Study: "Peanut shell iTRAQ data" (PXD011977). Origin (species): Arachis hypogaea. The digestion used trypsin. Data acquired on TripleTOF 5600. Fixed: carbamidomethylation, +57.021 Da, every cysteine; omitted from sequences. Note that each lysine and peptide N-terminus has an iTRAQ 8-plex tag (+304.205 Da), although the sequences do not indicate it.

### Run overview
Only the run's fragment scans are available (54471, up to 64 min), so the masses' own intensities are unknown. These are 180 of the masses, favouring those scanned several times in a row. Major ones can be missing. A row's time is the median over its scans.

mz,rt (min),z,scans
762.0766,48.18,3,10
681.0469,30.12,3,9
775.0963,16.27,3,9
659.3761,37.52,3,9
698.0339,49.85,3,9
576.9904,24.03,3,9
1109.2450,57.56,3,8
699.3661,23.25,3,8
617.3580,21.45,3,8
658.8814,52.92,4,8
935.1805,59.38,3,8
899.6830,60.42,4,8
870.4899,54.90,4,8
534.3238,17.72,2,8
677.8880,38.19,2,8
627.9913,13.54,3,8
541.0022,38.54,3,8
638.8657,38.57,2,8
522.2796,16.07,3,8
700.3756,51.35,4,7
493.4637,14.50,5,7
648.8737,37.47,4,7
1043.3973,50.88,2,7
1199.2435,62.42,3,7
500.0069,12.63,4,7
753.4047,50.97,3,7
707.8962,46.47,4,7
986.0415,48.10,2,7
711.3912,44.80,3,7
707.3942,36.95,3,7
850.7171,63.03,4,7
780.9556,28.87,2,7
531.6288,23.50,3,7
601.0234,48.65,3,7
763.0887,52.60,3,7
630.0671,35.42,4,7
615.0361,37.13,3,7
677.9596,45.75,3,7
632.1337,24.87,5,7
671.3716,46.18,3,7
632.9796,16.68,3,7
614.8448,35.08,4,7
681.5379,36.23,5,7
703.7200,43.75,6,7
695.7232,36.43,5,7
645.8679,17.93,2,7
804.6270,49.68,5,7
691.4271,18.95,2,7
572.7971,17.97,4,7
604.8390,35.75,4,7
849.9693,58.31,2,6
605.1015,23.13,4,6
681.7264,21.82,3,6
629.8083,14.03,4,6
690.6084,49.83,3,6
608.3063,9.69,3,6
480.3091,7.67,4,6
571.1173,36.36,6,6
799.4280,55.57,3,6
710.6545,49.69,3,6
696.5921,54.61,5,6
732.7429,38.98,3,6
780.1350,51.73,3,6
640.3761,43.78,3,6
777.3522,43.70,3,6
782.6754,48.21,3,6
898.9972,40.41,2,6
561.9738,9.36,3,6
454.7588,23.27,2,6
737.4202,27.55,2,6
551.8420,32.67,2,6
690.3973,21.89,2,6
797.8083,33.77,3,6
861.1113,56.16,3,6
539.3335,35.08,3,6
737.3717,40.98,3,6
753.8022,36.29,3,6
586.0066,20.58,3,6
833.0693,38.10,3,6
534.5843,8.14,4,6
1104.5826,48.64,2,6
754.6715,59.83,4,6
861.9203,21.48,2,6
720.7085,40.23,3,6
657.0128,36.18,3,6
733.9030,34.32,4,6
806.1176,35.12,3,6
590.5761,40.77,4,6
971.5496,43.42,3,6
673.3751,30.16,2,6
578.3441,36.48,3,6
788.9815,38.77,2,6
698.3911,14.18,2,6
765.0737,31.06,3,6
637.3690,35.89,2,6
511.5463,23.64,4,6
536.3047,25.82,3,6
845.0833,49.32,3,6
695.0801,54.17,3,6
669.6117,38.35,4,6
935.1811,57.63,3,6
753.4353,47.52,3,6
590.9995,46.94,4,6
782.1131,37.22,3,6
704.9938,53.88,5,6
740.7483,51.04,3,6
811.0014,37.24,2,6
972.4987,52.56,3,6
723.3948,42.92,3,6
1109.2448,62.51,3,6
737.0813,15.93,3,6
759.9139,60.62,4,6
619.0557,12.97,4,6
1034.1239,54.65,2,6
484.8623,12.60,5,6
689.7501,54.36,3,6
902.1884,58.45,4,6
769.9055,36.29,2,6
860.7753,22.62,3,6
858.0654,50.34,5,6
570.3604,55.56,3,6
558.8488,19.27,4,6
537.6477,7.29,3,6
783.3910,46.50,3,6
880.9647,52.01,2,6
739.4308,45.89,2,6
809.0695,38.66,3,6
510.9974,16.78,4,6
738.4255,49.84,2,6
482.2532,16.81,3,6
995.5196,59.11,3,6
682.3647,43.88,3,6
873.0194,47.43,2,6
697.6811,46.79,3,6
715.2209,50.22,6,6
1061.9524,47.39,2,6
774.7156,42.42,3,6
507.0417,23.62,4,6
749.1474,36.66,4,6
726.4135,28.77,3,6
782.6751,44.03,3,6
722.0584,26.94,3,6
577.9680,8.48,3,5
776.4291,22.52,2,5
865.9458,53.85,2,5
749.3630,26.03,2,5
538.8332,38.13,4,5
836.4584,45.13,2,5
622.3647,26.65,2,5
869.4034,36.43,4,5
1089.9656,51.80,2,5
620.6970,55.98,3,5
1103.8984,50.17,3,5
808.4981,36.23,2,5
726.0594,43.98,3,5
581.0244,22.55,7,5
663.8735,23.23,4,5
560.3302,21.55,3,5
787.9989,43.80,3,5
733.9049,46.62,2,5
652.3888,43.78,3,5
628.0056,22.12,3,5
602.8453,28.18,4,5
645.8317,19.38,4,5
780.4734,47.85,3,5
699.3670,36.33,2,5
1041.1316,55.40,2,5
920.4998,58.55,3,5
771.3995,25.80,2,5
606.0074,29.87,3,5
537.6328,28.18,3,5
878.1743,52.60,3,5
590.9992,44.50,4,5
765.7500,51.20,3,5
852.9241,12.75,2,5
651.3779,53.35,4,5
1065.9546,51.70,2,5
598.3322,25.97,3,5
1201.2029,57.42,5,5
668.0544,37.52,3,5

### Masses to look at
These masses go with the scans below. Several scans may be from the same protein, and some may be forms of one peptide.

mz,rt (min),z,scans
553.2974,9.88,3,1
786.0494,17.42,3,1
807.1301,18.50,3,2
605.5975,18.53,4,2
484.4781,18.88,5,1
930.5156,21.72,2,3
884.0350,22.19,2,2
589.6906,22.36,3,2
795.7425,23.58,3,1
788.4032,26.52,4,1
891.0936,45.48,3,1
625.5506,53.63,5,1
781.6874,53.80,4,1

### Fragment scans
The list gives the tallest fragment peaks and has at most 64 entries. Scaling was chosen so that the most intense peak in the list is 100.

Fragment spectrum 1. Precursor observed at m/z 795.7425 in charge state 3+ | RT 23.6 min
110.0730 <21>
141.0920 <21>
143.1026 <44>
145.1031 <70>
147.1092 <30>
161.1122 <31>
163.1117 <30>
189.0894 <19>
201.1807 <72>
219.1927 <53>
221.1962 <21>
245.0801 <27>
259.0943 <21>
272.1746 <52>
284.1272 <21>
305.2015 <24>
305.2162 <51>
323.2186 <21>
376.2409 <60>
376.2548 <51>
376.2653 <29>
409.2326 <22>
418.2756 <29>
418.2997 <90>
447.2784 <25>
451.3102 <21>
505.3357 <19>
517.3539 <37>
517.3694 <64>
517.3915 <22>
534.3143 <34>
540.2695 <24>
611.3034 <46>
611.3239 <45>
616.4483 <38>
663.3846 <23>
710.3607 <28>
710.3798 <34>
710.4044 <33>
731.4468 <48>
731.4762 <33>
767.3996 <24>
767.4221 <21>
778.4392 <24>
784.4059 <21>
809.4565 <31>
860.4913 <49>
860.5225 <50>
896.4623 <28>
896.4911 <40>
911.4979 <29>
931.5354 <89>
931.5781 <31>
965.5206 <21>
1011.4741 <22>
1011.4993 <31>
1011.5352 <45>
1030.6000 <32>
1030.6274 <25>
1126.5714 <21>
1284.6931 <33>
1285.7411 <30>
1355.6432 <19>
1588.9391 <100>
Peak assignments: 272.17: y2 +PR, 409.23: y3 +H, 540.27: y4 +M, 611.30: y5 +A, 710.38: y6 +V, 809.46: y7 +V, 896.49: y8 +S, 1011.50: y9 +N(deam), 418.30: b1 +L, 517.37: b2 +V, 731.45: b4 +VD, 860.49: b5 +E, 931.54: b6 +A, 1030.60: b7 +V, 110.07: imm H
Best candidate: LVVDEAVNDDN(deam)SVVAMHPR [95%]

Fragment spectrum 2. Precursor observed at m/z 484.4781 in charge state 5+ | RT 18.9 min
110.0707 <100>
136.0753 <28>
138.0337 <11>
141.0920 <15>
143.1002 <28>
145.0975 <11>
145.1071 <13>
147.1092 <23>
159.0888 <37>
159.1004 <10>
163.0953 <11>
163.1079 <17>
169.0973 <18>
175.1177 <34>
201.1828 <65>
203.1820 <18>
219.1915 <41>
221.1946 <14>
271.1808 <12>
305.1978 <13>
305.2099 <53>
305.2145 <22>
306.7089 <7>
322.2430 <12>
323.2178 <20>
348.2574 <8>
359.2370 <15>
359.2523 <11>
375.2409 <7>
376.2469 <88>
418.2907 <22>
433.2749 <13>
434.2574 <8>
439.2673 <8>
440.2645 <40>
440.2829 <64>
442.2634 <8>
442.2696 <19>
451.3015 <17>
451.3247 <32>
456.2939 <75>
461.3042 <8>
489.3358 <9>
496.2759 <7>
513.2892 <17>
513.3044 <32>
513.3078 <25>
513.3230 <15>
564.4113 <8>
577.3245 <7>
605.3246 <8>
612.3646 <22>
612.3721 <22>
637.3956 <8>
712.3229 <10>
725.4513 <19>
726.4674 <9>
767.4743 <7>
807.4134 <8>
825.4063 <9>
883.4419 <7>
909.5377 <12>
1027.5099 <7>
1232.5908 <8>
Peak assignments: 175.12: y1 +R, 359.24: y3 +AL, 456.29: y4 +P, 376.25: b1 +A, 513.31: b2 +H, 612.37: b3 +V, 725.45: b4 +I, 271.18: y2-17, 439.27: y4-17, 348.26: a1, 110.07: imm H, 305.21: tag ion
Best candidate: AHVIVIGATNRPNSIDPALR [90%]

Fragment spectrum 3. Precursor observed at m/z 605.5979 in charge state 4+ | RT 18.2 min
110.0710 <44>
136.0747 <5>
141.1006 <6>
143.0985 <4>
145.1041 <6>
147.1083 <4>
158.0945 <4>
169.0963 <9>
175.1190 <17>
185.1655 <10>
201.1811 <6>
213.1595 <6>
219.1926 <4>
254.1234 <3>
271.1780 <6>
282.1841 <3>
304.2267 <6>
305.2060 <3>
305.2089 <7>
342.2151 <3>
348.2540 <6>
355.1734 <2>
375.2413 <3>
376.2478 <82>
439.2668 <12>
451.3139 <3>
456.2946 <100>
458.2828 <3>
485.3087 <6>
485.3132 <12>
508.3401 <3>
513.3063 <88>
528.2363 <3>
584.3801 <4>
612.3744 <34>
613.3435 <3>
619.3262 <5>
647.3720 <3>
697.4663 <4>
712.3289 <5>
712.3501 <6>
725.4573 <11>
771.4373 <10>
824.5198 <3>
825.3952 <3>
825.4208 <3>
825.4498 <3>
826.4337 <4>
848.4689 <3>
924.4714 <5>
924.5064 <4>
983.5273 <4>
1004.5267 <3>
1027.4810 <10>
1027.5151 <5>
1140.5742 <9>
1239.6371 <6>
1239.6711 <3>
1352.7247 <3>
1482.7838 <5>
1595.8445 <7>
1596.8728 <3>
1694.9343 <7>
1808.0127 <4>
Against scan 2, the neutral mass is about 1.01 Da heavier. Recurring here: that scan's b1, b2, b3, b4, y1 and y4.
Peak assignments: 175.12: y1 +R, 456.29: y4 +PAL, 771.44: y7 +SID, 983.53: y9 +PN(deam), 1482.78: y14, 1595.84: y15 +I, 1694.93: y16 +V, 1808.01: y17 +I, 376.25: b1 +A, 513.31: b2 +H, 612.37: b3 +V, 725.46: b4 +I, 824.52: b5 +V, 158.09: y1-17, 271.18: y2-17, 342.22: y3-17, 439.27: y4-17, 348.25: a1, 485.31: a2, 584.38: a3, 697.47: a4, 141.10: PA-28 internal, 169.10: PA internal, 185.17: VI-28 internal, 213.16: VI internal, 110.07: imm H
Best candidate: AHVIVIGATNRPN(deam)SIDPALR [85%]; else AHVIVIGATN(deam)RPNSIDPALR [10%]
These differ only in where the modification sits.

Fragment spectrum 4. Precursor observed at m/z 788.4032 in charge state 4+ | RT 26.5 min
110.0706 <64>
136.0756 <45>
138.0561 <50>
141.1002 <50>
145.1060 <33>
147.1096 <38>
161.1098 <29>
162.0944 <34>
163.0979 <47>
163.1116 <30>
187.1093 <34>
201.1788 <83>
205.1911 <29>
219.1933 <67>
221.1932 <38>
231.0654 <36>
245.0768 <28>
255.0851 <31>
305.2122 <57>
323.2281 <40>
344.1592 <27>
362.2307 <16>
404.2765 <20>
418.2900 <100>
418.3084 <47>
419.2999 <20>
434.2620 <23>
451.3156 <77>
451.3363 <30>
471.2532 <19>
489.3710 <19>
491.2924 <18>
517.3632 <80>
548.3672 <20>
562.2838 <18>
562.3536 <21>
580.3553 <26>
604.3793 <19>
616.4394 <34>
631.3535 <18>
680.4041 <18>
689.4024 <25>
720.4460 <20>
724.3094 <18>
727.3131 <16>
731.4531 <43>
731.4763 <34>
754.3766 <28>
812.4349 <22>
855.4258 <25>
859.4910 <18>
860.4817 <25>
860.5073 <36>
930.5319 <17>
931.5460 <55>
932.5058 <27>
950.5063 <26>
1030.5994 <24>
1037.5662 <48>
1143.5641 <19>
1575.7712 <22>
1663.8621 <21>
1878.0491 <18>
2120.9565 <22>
Peak assignments: 451.32: y1 +K, 580.36: y2 +E, 812.43: y4 +TM, 1037.57: y6 +PQ, 2120.96: y16, 418.29: b1 +L, 517.36: b2 +V, 616.44: b3 +V, 731.45: b4 +D, 860.51: b5 +E, 931.55: b6 +A, 1030.60: b7 +V, 562.35: y2-18, 489.37: a2, 110.07: imm H, 305.21: tag ion
Best candidate: LVVDEAVDDDNSVVAMHPQTMEK [98%]

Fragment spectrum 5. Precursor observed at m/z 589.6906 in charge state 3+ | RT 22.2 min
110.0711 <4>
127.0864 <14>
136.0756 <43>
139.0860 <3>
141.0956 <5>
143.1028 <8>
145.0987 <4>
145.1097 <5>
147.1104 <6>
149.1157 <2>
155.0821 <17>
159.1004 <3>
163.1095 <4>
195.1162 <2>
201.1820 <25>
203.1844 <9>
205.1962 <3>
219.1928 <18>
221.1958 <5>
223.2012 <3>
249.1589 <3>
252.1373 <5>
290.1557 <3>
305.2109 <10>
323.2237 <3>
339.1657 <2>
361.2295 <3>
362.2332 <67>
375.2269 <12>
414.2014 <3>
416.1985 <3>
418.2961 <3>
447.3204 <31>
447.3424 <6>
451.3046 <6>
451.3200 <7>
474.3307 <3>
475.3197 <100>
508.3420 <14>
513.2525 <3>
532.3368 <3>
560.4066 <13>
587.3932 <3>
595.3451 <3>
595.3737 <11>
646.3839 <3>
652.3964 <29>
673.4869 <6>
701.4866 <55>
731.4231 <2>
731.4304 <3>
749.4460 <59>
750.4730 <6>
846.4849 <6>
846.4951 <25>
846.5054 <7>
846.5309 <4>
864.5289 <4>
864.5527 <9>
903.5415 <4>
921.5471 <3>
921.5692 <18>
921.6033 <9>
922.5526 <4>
Peak assignments: 451.32: y1 +K, 508.34: y2 +G, 595.37: y3 +S, 652.40: y4 +G, 749.45: y5 +P, 375.23: y5^2, 846.50: y6 +P, 362.23: b1 +G, 475.32: b2 +I, 701.49: b4 +LL, 864.55: b5 +Y, 921.57: b6 +G, 731.43: y5-18, 846.53: b5-18, 447.32: a2, 560.41: a3, 127.09: GP-28 internal, 155.08: GP internal, 339.17: PPGS internal, 136.08: imm Y, 305.21: tag ion
Best candidate: GILLYGPPGSGK [99%]

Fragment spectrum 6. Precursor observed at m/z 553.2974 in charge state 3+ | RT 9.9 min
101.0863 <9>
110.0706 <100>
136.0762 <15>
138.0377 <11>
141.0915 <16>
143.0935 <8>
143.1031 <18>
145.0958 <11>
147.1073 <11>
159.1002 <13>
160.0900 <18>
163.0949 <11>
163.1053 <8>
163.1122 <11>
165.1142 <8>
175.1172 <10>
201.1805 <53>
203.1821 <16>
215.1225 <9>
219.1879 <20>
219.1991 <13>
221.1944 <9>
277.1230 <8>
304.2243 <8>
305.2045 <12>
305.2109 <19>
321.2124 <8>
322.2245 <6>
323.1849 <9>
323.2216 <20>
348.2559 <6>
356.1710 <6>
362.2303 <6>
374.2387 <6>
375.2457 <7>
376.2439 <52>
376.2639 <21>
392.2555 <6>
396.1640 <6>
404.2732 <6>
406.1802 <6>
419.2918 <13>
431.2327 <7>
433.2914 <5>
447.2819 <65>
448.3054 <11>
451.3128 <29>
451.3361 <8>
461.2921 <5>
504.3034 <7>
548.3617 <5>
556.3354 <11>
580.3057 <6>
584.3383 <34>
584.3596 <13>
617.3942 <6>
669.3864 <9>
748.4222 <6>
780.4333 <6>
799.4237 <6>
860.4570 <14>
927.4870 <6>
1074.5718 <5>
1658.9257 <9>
Peak assignments: 451.31: y1 +K, 669.39: y3 +SM, 927.49: y5 +EE, 376.24: b1 +A, 447.28: b2 +A, 584.34: b3 +H, 860.46: b5 +FE, 780.43: y4-18, 348.26: a1, 419.29: a2, 556.34: a3, 110.07: imm H, 305.21: tag ion
Best candidate: AAHFEESMK [99%]

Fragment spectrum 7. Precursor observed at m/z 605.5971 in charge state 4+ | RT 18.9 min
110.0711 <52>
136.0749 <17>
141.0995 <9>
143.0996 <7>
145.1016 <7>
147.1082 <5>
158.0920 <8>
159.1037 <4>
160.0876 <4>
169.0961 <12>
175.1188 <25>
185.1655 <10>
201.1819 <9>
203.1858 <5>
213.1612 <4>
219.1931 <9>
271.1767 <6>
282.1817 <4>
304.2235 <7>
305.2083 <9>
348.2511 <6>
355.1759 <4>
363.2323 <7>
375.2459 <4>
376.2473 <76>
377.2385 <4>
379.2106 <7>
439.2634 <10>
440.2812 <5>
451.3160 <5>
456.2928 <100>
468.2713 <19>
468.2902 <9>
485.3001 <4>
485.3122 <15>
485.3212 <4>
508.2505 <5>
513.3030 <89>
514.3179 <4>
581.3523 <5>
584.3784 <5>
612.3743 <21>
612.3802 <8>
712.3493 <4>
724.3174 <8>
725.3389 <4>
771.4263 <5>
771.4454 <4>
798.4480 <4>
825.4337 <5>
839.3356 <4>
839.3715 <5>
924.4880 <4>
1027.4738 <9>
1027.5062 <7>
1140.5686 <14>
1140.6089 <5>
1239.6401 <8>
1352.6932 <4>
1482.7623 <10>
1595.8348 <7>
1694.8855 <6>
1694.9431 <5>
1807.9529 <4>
Peak assignments: 175.12: y1 +R, 456.29: y4 +PAL, 771.45: y7 +SID, 1482.76: y14, 1595.83: y15 +I, 1694.94: y16 +V, 376.25: b1 +A, 513.30: b2 +H, 612.37: b3 +V, 363.23: b4^2 +I, 158.09: y1-17, 271.18: y2-17, 439.26: y4-17, 348.25: a1, 485.31: a2, 584.38: a3, 169.10: PA internal, 185.17: VI-28 internal, 213.16: VI internal, 282.18: PAL internal, 110.07: imm H
Best candidate: AHVIVIGATN(deam)RPNSIDPALR [45%]; else AHVIVIGATNRPN(deam)SIDPALR [35%]; else anything else [20%]
These differ only in where the modification sits.

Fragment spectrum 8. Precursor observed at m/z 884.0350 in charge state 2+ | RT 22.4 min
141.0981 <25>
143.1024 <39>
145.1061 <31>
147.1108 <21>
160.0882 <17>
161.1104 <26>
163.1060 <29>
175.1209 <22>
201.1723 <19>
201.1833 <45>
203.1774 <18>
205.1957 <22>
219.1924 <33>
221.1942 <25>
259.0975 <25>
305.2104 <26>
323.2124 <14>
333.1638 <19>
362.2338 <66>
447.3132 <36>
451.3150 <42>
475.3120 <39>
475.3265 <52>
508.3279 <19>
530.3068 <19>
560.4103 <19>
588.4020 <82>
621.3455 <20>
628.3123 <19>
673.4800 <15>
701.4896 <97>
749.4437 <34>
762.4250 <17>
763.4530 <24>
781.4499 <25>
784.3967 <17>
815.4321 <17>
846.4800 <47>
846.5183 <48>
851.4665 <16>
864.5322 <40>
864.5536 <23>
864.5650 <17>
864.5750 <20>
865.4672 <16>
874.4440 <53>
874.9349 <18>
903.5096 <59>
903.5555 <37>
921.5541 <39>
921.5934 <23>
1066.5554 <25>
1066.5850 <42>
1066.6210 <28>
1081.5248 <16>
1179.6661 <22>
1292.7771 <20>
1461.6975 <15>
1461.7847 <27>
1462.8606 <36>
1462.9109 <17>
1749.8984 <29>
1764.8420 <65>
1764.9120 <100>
The same neutral mass as scan 5, in a different charge state and at about the same time. The peaks in common include that scan's b1, b2, b4, b5, b6, y1 and y5.
Peak assignments: 451.32: y1 +K, 749.44: y5, 903.51: y7 +GP, 1066.59: y8 +Y, 1179.67: y9 +L, 1292.78: y10 +L, 362.23: b1 +G, 475.31: b2 +I, 588.40: b3 +L, 701.49: b4 +L, 864.55: b5 +Y, 921.55: b6 +G, 903.56: b6-18, 560.41: a3, 305.21: tag ion
Best candidate: GILLYGPPGSGK [99%]

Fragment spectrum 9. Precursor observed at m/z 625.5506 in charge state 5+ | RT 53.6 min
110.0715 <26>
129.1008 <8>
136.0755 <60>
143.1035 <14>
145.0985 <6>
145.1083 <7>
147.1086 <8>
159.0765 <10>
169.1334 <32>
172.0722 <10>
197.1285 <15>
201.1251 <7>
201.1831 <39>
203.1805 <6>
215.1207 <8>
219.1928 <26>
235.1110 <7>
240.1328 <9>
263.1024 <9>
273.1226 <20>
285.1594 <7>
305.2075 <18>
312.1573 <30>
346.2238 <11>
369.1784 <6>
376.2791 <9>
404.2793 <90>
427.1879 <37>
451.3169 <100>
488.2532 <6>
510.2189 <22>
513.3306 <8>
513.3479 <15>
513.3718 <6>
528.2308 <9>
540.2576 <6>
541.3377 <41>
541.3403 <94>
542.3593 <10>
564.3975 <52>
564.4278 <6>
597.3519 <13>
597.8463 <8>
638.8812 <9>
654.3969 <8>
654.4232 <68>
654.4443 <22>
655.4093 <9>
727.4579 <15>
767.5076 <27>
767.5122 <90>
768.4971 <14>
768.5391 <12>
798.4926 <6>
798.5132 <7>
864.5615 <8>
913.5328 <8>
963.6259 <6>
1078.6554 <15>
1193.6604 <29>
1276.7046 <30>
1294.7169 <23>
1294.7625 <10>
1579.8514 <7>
Peak assignments: 451.32: y1 +K, 564.40: y2 +L, 727.46: y3 +Y, 798.49: y4 +A, 913.53: y5 +D, 404.28: b1 +V, 541.34: b2 +H, 654.42: b3 +I, 767.51: b4 +L, 864.56: b5 +P, 963.63: b6 +V, 1078.66: b7 +D, 1193.66: b8 +D, 597.35: b8^2, 1294.72: b9 +T, 1579.85: b12 +VEG, 1276.70: b9-18, 376.28: a1, 513.35: a2, 159.08: TG internal, 169.13: PV-28 internal, 172.07: GN internal, 197.13: PV internal, 263.10: FD internal, 312.16: PVD internal, 528.23: PVDDT internal, 110.07: imm H, 136.08: imm Y
Best candidate: VHILPVDDTVEGVTGNLFDAYLK [99%]

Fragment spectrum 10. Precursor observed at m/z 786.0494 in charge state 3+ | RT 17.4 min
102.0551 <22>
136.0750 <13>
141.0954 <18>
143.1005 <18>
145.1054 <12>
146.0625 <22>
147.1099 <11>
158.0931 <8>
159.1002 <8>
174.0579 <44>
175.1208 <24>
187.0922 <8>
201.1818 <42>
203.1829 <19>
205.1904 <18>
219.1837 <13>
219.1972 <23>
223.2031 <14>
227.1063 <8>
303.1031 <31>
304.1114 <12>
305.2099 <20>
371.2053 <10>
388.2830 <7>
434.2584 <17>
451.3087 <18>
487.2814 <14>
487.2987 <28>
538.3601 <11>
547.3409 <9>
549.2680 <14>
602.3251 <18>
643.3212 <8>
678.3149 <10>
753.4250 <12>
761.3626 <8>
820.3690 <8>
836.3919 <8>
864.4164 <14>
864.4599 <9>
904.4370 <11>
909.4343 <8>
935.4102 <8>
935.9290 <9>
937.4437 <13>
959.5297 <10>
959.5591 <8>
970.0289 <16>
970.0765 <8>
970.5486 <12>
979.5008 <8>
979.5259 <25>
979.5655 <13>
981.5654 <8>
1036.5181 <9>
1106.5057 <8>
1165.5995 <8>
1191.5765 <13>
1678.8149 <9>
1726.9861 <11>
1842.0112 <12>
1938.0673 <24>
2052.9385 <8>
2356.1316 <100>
Peak assignments: 175.12: y1 +R, 487.30: y5, 602.33: y6 +D, 937.44: y9 +GYD, 1036.52: y10 +V, 1678.81: y15, 904.44: y16^2 +E, 434.26: b1 +E, 678.31: b3 +DE, 1191.58: b7, 935.41: b13^2, 158.09: y1-17, 371.21: y4-17, 2356.13: prec, 102.06: imm E, 136.08: imm Y
Best candidate: EDEERLDEVGYDDVGGVR [99%]

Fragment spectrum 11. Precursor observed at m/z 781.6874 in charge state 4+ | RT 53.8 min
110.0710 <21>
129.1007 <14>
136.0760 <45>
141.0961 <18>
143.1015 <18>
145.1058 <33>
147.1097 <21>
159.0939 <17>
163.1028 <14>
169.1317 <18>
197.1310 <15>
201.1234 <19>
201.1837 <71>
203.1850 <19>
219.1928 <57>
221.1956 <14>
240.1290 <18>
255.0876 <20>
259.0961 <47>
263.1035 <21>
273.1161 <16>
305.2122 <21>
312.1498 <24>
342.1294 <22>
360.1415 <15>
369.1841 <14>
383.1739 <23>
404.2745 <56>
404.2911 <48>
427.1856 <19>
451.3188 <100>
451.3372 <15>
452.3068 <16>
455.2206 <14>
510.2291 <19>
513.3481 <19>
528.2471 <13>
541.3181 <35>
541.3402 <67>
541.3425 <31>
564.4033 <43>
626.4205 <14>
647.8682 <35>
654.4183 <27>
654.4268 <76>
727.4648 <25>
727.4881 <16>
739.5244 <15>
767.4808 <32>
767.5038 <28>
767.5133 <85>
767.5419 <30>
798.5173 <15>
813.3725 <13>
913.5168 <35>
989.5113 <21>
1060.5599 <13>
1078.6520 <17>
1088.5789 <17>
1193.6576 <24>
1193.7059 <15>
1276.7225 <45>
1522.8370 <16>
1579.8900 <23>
Same neutral mass as scan 9, in a different charge state and at about the same time. Shared peaks include scan 9's b2, b3, b4, b7, y1, y2, y3 and y5.
Peak assignments: 451.32: y1 +K, 564.40: y2 +L, 727.46: y3 +Y, 798.52: y4 +A, 913.52: y5 +D, 404.27: b1 +V, 541.34: b2 +H, 654.43: b3 +I, 767.50: b4 +L, 1078.65: b7 +PVD, 1193.71: b8 +D, 647.87: b9^2 +T, 1522.84: b11 +VE, 1579.89: b12 +G, 1276.72: b9-18, 513.35: a2, 626.42: a3, 427.19: PVDD internal, 110.07: imm H, 136.08: imm Y, 305.21: tag ion
Best candidate: VHILPVDDTVEGVTGNLFDAYLK [99%]

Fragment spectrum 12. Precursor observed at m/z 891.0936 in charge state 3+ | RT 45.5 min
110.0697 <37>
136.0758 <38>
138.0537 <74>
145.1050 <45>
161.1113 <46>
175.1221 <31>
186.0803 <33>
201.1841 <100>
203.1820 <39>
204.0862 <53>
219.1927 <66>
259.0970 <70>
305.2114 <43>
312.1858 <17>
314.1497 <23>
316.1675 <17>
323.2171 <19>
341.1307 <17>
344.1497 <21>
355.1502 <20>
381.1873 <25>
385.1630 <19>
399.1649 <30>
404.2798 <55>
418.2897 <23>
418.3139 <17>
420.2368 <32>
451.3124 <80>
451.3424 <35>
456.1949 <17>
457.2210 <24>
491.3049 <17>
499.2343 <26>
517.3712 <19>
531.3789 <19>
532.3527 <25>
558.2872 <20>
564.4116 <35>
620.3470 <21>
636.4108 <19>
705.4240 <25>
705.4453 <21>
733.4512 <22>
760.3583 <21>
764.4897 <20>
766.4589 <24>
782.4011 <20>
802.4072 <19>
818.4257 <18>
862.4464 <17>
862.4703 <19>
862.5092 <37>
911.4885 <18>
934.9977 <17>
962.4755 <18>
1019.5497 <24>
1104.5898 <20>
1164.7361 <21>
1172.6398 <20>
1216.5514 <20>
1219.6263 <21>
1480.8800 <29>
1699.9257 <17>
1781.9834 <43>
Peak assignments: -
Best candidate: not identified

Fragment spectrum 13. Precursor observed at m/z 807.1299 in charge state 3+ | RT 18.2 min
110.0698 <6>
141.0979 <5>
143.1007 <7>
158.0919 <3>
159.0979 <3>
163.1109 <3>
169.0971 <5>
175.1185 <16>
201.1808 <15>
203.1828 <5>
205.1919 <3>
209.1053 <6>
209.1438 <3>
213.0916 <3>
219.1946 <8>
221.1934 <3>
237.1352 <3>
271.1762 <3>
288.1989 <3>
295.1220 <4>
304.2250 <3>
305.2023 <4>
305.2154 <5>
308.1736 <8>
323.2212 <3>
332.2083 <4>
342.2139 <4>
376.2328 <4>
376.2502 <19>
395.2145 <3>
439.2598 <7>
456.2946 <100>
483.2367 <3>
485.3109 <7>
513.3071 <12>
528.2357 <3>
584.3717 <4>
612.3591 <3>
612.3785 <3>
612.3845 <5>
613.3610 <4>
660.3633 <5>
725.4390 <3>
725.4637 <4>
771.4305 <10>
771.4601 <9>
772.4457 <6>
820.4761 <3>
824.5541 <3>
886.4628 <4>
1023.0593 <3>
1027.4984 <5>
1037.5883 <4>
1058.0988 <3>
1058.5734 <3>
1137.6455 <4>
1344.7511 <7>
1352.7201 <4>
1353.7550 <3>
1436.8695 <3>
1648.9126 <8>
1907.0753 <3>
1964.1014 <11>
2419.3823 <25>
Same neutral mass as scan 3, in a different charge state and at about the same time. Shared peaks include scan 3's b1, b2, b3, b4, y1, y4 and y7.
Peak assignments: 175.12: y1 +R, 288.20: y2 +L, 456.29: y4 +PA, 771.43: y7 +SID, 886.46: y8 +N(deam), 1907.08: y18, 376.25: b1 +A, 513.31: b2 +H, 612.38: b3 +V, 725.46: b4 +I, 1436.87: b11, 1964.10: b16, 158.09: y1-17, 271.18: y2-17, 342.21: y3-17, 439.26: y4-17, 485.31: a2, 2419.38: prec, 169.10: PA internal, 237.14: HV internal, 110.07: imm H, 305.22: tag ion
Best candidate: AHVIVIGATNRPN(deam)SIDPALR [95%]

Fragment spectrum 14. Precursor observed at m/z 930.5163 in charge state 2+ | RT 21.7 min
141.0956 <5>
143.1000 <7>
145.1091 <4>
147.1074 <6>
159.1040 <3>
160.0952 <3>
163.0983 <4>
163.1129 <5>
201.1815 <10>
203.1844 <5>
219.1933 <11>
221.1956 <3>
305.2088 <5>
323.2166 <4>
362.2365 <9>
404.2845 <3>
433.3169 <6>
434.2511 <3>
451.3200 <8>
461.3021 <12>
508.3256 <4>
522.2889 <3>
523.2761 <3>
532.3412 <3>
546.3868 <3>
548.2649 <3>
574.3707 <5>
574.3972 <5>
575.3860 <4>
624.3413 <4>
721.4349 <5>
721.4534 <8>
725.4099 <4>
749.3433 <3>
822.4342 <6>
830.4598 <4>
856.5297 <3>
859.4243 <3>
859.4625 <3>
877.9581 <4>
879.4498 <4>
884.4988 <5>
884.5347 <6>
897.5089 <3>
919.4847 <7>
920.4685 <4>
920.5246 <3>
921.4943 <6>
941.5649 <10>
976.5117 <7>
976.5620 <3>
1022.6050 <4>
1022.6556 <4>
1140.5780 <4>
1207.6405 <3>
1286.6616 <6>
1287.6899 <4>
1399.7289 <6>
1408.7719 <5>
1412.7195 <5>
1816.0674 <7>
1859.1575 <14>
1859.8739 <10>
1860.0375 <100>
Peak assignments: 451.32: y1 +K, 822.43: y5, 919.48: y6 +P, 976.51: y7 +G, 1286.66: y9 +FY, 1399.73: y10 +L, 362.24: b1 +G, 461.30: b2 +V, 574.40: b3 +L, 721.45: b4 +F, 884.53: b5 +Y, 546.39: a3, 1860.04: prec
Best candidate: GVLFYGPPGCGK [99%]

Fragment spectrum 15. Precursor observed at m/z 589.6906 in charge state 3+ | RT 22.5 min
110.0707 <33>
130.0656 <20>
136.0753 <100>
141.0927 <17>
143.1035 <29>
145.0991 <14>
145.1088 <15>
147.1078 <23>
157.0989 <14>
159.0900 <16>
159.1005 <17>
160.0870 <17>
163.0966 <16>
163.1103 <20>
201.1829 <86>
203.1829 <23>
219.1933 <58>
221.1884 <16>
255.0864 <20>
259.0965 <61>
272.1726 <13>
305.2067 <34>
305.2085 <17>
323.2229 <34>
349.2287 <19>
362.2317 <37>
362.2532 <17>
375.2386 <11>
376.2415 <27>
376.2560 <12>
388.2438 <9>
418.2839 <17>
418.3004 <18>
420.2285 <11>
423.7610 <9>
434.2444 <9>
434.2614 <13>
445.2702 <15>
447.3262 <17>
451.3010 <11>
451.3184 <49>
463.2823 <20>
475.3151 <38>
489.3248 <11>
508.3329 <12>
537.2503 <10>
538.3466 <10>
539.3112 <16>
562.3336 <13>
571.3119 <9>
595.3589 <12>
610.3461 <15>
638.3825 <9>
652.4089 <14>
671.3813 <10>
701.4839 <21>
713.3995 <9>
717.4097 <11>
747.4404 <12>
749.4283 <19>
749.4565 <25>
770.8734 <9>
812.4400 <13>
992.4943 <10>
Same precursor as scan 5 and at about the same time. Shared peaks include scan 5's b1, b2, b4, y1, y2 and y5.
Peak assignments: 451.32: y1 +K, 508.33: y2 +G, 749.46: y5 +PGS, 423.76: y6^2 +P, 362.23: b1 +G, 475.32: b2 +I, 701.48: b4 +LL, 447.33: a2, 136.08: imm Y
Best candidate: GILLYGPPGSGK [99%]

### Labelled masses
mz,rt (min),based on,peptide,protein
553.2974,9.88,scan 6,AAHFEESMK,Cell division cycle protein 48 (A0A445CRD7)
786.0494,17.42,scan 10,EDEERLDEVGYDDVGGVR,a variant or close relative of Cell division cycle protein 48 (A0A445CRD7)
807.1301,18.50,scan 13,AHVIVIGATNRPN(deam)SIDPALR,Cell division cycle protein 48 (A0A445CRD7)
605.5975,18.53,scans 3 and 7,AHVIVIGATNRPN(deam)SIDPALR (site uncertain),Cell division cycle protein 48 (A0A445CRD7)
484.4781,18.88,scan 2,AHVIVIGATNRPNSIDPALR,Cell division cycle protein 48 (A0A445CRD7)
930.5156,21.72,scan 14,GVLFYGPPGCGK,Cell division cycle protein 48 (A0A445CRD7)
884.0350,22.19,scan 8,GILLYGPPGSGK,Cell division cycle protein 48 (A0A445CRD7)
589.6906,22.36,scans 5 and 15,GILLYGPPGSGK,Cell division cycle protein 48 (A0A445CRD7)
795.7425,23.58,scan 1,LVVDEAVNDDN(deam)SVVAMHPR,a variant or close relative of Cell division cycle protein 48 (A0A445CRD7)
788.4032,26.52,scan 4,LVVDEAVDDDNSVVAMHPQTMEK,a variant or close relative of Cell division cycle protein 48 (A0A445CRD7)
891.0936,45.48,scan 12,unassigned,-
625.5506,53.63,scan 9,VHILPVDDTVEGVTGNLFDAYLK,Cell division cycle protein 48 (A0A445CRD7)
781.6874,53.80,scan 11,VHILPVDDTVEGVTGNLFDAYLK,Cell division cycle protein 48 (A0A445CRD7)

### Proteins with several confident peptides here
- Scans 1, 2, 3, 4, 5, 6, 8, 9, 10, 11, 13, 14 and 15: 8 peptides of Cell division cycle protein 48 (Ahy_A06g028577, A0A445CRD7) or of its close relatives. Scan 7 may belong here too.